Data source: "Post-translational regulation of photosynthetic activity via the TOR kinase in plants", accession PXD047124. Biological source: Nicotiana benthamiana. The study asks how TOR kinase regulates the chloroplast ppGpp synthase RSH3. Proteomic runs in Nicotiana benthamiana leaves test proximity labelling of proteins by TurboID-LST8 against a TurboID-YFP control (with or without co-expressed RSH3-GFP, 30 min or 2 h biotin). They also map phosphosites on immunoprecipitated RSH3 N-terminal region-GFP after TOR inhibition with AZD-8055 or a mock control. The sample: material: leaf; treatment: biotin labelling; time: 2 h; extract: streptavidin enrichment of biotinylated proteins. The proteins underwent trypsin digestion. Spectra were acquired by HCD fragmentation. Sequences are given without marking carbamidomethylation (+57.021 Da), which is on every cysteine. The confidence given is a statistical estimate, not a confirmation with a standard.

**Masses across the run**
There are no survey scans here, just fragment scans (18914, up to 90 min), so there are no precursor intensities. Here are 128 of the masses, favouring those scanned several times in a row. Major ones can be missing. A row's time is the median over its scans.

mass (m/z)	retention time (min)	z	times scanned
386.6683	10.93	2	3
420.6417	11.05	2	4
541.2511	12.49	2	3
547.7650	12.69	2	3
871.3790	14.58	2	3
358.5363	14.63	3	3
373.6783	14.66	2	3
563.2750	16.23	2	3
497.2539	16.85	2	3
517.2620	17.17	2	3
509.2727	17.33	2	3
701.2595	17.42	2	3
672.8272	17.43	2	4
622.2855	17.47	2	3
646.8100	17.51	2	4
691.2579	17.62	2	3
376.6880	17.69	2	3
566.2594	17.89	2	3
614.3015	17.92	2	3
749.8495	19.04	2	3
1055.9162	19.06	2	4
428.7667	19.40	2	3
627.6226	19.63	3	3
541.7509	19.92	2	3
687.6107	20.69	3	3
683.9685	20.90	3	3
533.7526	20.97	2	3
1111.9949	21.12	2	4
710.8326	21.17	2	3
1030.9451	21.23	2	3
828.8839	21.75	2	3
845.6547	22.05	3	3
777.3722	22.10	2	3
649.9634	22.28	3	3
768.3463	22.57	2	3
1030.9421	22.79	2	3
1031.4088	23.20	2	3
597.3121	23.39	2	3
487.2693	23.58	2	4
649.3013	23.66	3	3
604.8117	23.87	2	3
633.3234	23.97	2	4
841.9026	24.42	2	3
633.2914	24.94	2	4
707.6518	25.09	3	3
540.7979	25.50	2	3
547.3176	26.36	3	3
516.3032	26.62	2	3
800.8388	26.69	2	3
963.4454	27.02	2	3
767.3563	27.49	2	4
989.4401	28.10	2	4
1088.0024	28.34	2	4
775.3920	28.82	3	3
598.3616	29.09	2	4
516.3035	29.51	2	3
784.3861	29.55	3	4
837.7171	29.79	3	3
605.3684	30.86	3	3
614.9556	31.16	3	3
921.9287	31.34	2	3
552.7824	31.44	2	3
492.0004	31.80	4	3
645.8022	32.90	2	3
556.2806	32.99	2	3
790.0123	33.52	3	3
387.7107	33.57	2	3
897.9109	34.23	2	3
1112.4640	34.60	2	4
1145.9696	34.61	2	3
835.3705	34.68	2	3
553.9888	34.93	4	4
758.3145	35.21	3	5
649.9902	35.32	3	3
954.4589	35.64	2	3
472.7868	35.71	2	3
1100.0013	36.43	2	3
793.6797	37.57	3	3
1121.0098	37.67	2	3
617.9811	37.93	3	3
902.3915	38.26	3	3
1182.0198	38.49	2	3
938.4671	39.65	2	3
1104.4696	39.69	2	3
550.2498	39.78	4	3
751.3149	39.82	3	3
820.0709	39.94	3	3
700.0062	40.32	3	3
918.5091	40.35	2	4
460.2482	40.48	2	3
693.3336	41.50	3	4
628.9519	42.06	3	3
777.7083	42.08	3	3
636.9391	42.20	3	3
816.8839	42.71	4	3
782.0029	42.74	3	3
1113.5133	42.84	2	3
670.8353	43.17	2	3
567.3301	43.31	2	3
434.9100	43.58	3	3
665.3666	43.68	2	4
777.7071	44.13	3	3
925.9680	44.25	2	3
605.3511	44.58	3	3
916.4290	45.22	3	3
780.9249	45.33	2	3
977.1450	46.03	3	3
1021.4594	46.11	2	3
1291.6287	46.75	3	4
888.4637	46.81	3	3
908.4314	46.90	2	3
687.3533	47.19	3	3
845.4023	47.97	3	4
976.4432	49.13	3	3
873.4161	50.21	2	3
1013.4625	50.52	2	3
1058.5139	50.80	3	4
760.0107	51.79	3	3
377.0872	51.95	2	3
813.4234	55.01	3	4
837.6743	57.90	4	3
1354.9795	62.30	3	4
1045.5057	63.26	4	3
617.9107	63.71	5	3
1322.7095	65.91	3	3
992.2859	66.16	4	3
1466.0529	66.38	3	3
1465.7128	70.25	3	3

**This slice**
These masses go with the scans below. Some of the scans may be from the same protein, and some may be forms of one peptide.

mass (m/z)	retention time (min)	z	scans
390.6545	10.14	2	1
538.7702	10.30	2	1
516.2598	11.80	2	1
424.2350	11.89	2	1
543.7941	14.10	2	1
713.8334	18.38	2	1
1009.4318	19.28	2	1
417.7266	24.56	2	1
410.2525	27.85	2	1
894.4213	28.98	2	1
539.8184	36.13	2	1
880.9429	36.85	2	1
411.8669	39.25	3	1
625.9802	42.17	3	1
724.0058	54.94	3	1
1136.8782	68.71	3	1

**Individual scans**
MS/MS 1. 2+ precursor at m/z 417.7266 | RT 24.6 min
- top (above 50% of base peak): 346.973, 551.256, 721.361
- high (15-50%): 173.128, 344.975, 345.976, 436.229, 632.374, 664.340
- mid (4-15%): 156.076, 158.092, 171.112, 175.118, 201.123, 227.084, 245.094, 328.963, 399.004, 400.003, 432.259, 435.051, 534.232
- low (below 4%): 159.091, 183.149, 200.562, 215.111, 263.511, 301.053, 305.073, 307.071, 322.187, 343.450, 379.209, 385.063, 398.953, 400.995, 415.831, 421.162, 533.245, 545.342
What each peak is: y1 = 175.118, y5 = 551.256, y6 = 664.340, y7 = 721.361, b2 = 171.112, y1-17 = 158.092, y2-17 = 215.111, y5-17 = 534.232
Match: IGIM(diox)VGGR
Assignment confidence: 0.85
Source protein: ABC transporter A family member 1-like (LOC104235164, A0A1U7X4Y3, Nicotiana sylvestris)

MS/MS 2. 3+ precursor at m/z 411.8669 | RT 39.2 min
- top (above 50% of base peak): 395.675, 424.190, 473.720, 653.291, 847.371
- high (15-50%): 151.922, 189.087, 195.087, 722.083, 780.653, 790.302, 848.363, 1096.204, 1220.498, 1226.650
What each peak is: none made
Match: no peptide assigned

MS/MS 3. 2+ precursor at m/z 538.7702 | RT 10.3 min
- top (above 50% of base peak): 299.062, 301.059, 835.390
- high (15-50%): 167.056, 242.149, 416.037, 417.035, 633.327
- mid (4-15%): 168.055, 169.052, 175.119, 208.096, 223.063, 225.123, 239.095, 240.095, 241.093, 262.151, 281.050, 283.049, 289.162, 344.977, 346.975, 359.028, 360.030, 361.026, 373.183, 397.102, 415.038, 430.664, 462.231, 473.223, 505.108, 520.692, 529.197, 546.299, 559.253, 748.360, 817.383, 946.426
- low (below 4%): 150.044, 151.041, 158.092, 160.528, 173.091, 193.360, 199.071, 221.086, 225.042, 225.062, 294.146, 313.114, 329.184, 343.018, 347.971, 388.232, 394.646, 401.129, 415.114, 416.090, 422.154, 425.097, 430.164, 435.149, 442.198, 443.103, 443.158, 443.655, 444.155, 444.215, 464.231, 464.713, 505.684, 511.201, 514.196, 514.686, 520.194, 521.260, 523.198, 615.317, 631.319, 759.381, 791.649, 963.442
What each peak is: y1 = 175.119, y2 = 289.162, y3 = 388.232, y5 = 546.299, y6 = 633.327, y7 = 748.360, y8 = 835.390, y9 = 963.442, b2 = 242.149, b3 = 329.184, b4 = 444.215, y1-17 = 158.092, y6-18 = 615.317, y8-18 = 817.383, y9-17 = 946.426, y9-18(2+) = 473.223, b2-17 = 225.123
Match: LQSDSGTVNR
Assignment confidence: 0.99
Source protein: Glutamine synthetase (LOC107766022, A0A1S3XKM0, Nicotiana tabacum)

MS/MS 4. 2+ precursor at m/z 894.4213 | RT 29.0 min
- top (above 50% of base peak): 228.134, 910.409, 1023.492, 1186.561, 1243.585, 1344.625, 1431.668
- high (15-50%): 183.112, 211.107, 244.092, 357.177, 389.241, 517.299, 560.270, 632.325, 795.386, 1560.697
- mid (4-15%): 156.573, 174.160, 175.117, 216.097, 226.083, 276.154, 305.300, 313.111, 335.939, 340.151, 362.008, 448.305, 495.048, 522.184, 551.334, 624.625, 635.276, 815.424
What each peak is: y2 = 276.154, y3 = 389.241, y4 = 517.299, y5 = 632.325, y6 = 795.386, y7 = 910.409, y8 = 1023.492, y9 = 1186.561, y10 = 1243.585, y11 = 1344.625, y12 = 1431.668, y13 = 1560.697, b2 = 228.134, b3 = 357.177, b2-17 = 211.107, b3-17 = 340.151, internal NE-28 = 216.097, internal NE-18 = 226.083, internal NE = 244.092, internal DYDQ = 522.184
Match: LNESTGYIDYDQLEK
Assignment confidence: 0.99
Source protein: Serine hydroxymethyltransferase (LOC104246713, A0A1U7YG19, Nicotiana sylvestris)

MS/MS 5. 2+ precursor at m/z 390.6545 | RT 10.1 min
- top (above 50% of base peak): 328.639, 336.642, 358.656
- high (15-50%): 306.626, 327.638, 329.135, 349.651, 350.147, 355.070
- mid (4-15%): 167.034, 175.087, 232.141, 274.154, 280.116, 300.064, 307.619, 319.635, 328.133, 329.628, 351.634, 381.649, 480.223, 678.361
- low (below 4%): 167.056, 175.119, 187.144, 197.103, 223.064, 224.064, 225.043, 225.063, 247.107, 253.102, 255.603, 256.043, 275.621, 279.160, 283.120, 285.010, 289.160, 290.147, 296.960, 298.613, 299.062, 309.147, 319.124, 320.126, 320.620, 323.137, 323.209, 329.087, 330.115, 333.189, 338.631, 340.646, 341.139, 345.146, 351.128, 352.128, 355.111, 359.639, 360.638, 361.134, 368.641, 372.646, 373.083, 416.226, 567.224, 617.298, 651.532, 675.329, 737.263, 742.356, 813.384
What each peak is: none made
Match: no confident match

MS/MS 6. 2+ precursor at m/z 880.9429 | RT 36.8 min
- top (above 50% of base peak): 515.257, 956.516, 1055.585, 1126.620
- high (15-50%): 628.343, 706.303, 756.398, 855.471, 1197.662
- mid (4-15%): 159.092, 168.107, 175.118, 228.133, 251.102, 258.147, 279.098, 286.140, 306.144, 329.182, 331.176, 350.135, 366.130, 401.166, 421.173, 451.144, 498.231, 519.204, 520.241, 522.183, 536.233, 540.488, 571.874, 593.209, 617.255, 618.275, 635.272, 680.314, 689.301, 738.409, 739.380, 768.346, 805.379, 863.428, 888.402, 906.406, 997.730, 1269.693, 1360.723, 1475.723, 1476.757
What each peak is: y1 = 175.118, y5 = 515.257, y6 = 628.343, y7 = 756.398, y8 = 855.471, y9 = 956.516, y10 = 1055.585, y11 = 1126.620, y12 = 1197.662, y13 = 1360.723, b3 = 286.140, b4 = 401.166, b6 = 635.272, b7 = 706.303, b8 = 805.379, y5-17 = 498.231, y7-17 = 739.380, b6-18 = 617.255, b9-18 = 888.402, a3 = 258.147, internal VQ = 228.133, internal DY-28 = 251.102, internal DY = 279.098, internal YAA = 306.144, internal TVQ = 329.182, internal DYA = 350.135, internal DYAA = 421.173
Match: DGIDYAAVTVQLPGGER
Assignment confidence: 0.99
Source protein: Oxygen-evolving enhancer protein 1, chloroplastic (psbO4, I0B7J4, Nicotiana benthamiana)

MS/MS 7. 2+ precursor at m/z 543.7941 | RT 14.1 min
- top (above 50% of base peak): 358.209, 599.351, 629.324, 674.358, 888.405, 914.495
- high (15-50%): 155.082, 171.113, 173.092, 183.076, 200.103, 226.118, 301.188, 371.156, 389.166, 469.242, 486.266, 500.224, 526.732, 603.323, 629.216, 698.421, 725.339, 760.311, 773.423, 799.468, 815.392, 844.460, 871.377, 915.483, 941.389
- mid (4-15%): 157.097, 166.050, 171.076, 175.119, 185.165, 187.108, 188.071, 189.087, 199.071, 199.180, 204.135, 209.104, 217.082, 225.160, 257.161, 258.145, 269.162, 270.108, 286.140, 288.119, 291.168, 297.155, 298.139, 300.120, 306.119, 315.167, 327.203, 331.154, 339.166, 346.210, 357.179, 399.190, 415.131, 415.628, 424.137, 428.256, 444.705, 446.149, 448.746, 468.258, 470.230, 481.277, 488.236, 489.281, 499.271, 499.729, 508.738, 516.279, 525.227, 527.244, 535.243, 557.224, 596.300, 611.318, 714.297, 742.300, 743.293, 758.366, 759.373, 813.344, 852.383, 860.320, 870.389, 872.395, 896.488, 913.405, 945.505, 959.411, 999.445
What each peak is: y2 = 204.135, y3 = 301.188, y4 = 358.209, y5 = 486.266, y6 = 599.351, y7 = 698.421, y8 = 799.468, y9 = 914.495, b2 = 173.092, b3 = 288.119, b4 = 389.166, b5 = 488.236, y2-17 = 187.108, y5-17 = 469.242, y9-18 = 896.488, y9-18(2+) = 448.746, y10-18(2+) = 499.271, b2-18 = 155.082, b3-18 = 270.108, b4-18 = 371.156, b5-18 = 470.230
Match: ATDTVIQGPGK
Assignment confidence: 0.99
Source protein: a variant or close relative of Isocitrate dehydrogenase [NADP] (P50218, Nicotiana tabacum)

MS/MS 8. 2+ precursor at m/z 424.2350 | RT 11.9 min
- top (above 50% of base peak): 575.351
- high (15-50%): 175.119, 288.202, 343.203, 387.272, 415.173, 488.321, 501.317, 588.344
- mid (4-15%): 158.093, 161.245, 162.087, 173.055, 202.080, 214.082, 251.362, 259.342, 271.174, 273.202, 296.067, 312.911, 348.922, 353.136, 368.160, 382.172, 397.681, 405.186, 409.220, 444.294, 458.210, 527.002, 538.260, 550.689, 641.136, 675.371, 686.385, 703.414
What each peak is: y1 = 175.119, y2 = 288.202, y3 = 387.272, y4 = 488.321, y5 = 575.351, y6 = 703.414, y1-17 = 158.093, y2-17 = 271.174, y6-17 = 686.385, y6-18(2+) = 343.203
Match: SGQSTVLR
Assignment confidence: 0.99
Source protein: Leucine aminopeptidase 2, chloroplastic (LOC104241851, A0A1U7Y8G1, Nicotiana sylvestris)

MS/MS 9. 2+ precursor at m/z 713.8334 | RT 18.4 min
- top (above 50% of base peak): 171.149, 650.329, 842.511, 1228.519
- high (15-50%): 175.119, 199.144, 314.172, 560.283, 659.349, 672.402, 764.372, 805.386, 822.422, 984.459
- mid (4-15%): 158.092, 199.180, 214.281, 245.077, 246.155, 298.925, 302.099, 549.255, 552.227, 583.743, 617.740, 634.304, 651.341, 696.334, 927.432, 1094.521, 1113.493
What each peak is: y1 = 175.119, y2 = 246.155, y6 = 650.329, y7 = 764.372, y8 = 927.432, y9 = 984.459, y10 = 1113.493, y11 = 1228.519, b2 = 199.144, b3 = 314.172, y1-17 = 158.092, a2 = 171.149, internal DE = 245.077, internal DEG = 302.099
Match: VVDEGYNPSYGAR
Assignment confidence: 0.99
Source protein: ATP-dependent Clp protease ATP-binding subunit clpA homolog CD4B, chloroplastic-like (LOC104220376, A0A1U7W5K1, Nicotiana sylvestris)

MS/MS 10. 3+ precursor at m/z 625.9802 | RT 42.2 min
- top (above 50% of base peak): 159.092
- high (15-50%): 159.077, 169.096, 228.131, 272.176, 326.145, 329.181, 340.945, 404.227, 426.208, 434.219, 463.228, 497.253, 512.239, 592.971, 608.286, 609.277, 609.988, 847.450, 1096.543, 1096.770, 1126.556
What each peak is: none made
Match: no confident match

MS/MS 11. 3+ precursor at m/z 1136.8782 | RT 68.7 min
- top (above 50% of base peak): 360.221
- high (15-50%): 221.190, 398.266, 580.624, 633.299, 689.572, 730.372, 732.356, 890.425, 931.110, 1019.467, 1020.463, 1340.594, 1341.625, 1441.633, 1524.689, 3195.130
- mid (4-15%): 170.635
What each peak is: none made
Match: unidentified

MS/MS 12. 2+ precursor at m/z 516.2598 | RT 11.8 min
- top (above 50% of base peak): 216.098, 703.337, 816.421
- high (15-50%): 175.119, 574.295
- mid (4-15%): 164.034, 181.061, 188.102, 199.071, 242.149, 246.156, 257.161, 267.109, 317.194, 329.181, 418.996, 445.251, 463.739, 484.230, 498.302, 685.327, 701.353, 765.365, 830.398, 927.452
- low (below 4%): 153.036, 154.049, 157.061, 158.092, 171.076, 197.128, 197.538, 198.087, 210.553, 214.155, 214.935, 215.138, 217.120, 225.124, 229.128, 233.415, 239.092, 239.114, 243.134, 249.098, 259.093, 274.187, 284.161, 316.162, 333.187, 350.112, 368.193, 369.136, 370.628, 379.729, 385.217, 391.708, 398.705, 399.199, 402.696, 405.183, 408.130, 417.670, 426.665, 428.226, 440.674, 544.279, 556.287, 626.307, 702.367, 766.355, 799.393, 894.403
What each peak is: y1 = 175.119, y2 = 246.156, y3 = 317.194, y4 = 445.251, y5 = 574.295, y6 = 703.337, y7 = 816.421, b2 = 216.098, b3 = 329.181, y1-17 = 158.092, y2-17 = 229.128, y4-17 = 428.226, y5-18 = 556.287, y6-18 = 685.327, y7-17 = 799.393, y8-17 = 927.452, y8-18(2+) = 463.739, b2-18 = 198.087, b2-17 = 199.071, a2 = 188.102, internal QL-28 = 214.155, internal LE-28 = 215.138, internal LE-18 = 225.124, internal QL = 242.149, internal LE = 243.134, internal EE = 259.093
Match: SQLEEQAAR
Assignment confidence: 0.99

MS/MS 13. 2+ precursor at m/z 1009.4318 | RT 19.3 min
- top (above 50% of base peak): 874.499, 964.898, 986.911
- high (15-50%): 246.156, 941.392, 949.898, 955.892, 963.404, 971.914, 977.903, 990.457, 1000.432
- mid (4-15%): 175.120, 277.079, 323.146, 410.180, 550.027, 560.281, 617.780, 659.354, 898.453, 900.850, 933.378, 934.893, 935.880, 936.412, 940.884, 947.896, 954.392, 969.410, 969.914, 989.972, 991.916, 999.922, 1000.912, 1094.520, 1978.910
What each peak is: none made
Match: not identified

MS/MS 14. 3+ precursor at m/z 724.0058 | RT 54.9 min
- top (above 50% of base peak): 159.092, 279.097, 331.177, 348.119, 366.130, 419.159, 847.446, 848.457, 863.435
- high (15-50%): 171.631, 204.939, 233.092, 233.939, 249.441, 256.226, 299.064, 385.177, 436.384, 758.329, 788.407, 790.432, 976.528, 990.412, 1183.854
What each peak is: none made
Match: unknown

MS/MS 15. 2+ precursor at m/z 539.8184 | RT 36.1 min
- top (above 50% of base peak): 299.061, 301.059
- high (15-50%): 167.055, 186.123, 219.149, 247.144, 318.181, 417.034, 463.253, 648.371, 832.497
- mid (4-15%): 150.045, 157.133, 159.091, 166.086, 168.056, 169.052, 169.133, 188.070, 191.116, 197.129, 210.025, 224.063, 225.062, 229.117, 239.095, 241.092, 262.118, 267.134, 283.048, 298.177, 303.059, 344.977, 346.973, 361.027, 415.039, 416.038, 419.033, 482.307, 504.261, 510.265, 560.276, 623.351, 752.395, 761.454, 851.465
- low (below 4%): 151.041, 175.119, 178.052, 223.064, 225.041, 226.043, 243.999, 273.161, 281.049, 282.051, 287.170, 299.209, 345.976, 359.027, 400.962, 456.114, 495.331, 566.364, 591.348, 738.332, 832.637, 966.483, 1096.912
What each peak is: y1 = 166.086, y2 = 267.134, y4 = 463.253, y5 = 591.348, y6 = 648.371, y7 = 761.454, y8 = 832.497, b2 = 247.144, b3 = 318.181, y5-18(2+) = 287.170, a2 = 219.149, internal PVT = 298.177, internal LGK = 299.209
Match: VFALGKPVTF
Assignment confidence: 0.99
Source protein: Glycine cleavage system P protein (LOC107783010, A0A1S3Z4R3, Nicotiana tabacum)

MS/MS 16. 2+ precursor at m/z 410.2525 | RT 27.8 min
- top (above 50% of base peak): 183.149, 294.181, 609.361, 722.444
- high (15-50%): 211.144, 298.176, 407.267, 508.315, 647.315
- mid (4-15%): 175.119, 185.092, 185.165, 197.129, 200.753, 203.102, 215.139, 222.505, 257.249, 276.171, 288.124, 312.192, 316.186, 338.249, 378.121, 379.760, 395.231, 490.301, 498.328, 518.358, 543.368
What each peak is: y2 = 294.181, y3 = 407.267, y4 = 508.315, y5 = 609.361, y6 = 722.444, b2 = 211.144, b3 = 312.192, y2-18 = 276.171, y4-18 = 490.301, b4-18 = 395.231, a2 = 183.149, internal TT-18 = 185.092, internal LT-18 = 197.129, internal TT = 203.102, internal LT = 215.139, internal LTT-18 = 298.176, internal LTT = 316.186
Match: PLTTLFK
Assignment confidence: 0.98
Source protein: monodehydroascorbate reductase (NADH) (LOC107779915, A0A1S3YUT4, Nicotiana tabacum)

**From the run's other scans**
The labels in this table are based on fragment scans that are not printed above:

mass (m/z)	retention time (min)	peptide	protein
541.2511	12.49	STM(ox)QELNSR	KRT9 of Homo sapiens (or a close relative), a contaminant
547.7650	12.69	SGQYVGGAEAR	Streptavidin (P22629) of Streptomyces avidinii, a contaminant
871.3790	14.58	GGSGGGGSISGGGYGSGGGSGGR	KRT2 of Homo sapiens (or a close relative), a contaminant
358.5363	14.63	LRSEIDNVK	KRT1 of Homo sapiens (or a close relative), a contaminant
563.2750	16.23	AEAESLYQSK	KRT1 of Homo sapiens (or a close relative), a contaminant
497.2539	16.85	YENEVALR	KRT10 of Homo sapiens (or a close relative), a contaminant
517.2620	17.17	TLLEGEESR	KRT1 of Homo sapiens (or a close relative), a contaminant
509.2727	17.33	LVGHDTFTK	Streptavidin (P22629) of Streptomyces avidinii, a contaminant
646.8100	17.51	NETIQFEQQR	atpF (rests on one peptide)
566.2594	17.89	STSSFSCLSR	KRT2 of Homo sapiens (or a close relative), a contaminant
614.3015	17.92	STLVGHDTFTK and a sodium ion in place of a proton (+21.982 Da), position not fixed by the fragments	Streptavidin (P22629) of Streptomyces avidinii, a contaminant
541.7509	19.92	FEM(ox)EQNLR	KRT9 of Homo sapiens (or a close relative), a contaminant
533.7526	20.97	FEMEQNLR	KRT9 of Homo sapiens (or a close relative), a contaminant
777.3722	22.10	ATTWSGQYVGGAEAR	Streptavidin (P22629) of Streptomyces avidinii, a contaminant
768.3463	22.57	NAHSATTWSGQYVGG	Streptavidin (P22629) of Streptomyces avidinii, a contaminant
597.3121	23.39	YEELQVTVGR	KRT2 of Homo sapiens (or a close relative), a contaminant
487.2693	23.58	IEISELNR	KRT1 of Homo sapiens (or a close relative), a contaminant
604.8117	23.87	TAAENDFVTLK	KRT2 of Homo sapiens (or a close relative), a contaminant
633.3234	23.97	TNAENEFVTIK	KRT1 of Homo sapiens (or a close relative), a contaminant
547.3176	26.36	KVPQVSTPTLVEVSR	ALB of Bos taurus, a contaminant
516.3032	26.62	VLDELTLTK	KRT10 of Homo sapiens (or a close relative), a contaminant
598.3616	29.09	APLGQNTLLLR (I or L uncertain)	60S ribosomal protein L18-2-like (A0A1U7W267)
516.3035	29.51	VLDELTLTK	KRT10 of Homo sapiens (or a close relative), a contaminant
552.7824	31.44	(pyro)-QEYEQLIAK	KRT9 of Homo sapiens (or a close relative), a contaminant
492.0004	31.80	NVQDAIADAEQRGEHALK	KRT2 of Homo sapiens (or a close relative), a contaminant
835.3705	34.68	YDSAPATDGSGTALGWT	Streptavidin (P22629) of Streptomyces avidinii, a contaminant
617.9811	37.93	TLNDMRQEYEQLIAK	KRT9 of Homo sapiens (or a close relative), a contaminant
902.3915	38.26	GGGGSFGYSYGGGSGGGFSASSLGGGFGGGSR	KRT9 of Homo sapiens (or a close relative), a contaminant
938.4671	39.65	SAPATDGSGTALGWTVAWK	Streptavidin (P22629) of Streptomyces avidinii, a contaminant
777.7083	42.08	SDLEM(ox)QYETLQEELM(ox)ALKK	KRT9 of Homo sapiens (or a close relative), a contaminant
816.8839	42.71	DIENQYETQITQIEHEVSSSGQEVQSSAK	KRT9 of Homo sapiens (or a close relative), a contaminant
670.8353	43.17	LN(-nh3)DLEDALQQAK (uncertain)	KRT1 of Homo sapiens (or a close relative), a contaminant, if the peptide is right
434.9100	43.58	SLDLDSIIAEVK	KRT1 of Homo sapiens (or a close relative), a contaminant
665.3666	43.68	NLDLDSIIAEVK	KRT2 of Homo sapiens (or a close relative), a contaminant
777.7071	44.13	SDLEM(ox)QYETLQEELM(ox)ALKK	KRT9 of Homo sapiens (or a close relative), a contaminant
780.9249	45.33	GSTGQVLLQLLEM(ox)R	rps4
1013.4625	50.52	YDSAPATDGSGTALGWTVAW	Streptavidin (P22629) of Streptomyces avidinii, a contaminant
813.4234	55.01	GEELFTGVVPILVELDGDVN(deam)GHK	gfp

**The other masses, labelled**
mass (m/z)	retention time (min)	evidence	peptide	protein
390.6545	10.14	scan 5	unknown	-
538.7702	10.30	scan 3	LQSDSGTVNR	Glutamine synthetase (A0A1S3XKM0)
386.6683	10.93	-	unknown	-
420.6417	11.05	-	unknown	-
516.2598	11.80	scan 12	SQLEEQAAR	-
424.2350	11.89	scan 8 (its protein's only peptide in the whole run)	SGQSTVLR	Leucine aminopeptidase 2, chloroplastic (A0A1U7Y8G1) (rests on one peptide)
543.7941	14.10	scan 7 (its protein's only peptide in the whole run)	ATDTVIQGPGK	a variant or close relative of Isocitrate dehydrogenase [NADP] (P50218) (rests on one peptide)
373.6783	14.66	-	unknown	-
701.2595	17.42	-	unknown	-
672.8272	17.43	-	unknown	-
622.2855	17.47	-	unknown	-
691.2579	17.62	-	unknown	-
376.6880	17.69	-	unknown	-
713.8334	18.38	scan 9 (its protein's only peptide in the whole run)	VVDEGYNPSYGAR	ATP-dependent Clp protease ATP-binding subunit clpA homolog CD4B, chloroplastic-like (A0A1U7W5K1) (rests on one peptide)
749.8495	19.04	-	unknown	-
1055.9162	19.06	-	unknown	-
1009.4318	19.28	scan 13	unknown	-
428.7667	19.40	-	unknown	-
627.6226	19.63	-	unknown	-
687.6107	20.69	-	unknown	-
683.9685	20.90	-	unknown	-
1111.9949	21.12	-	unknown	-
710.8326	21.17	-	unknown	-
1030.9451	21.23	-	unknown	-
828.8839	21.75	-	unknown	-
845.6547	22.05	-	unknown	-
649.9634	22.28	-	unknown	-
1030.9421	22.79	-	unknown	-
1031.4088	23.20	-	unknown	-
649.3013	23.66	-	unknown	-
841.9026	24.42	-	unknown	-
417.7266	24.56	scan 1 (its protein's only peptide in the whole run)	IGIM(diox)VGGR	ABC transporter A family member 1-like (A0A1U7X4Y3) (rests on one peptide)
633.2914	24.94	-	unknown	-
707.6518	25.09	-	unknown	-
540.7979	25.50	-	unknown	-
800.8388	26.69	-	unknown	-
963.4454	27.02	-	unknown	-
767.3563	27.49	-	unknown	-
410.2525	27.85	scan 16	PLTTLFK	monodehydroascorbate reductase (NADH) (A0A1S3YUT4)
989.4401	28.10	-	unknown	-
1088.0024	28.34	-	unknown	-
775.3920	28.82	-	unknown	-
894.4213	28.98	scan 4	LNESTGYIDYDQLEK	Serine hydroxymethyltransferase (A0A1U7YG19)
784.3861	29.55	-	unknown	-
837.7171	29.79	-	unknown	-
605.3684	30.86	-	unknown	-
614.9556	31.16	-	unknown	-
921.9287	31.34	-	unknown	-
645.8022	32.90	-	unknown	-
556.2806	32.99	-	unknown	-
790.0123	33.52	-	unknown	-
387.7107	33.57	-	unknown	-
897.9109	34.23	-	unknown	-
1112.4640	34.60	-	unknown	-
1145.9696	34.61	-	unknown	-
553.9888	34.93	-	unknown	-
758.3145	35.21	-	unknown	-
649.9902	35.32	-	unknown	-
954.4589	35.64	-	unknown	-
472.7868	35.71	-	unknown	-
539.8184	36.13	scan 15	VFALGKPVTF	Glycine cleavage system P protein (A0A1S3Z4R3)
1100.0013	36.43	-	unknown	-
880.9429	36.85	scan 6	DGIDYAAVTVQLPGGER	psbO4
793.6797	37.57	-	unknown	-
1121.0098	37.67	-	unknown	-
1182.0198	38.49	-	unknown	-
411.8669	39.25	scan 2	unknown	-
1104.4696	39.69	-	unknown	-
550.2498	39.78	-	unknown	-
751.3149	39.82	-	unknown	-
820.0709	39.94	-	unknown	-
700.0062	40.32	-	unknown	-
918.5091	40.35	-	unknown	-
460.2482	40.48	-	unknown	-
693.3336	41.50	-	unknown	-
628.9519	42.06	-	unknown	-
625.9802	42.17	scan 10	unknown	-
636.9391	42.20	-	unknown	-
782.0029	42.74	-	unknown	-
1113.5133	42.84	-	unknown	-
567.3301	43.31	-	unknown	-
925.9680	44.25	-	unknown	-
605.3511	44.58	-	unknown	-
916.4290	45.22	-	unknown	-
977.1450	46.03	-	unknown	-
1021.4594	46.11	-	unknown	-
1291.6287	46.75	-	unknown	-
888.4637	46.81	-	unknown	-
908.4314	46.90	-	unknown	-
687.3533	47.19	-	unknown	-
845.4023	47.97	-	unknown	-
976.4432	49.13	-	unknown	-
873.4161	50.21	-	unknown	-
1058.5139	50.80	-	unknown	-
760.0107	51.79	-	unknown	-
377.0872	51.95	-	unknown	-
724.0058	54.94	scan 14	unknown	-
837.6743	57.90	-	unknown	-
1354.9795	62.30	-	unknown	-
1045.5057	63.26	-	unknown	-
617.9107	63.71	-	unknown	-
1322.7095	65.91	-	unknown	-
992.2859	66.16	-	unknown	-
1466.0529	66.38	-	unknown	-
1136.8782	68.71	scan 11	unknown	-
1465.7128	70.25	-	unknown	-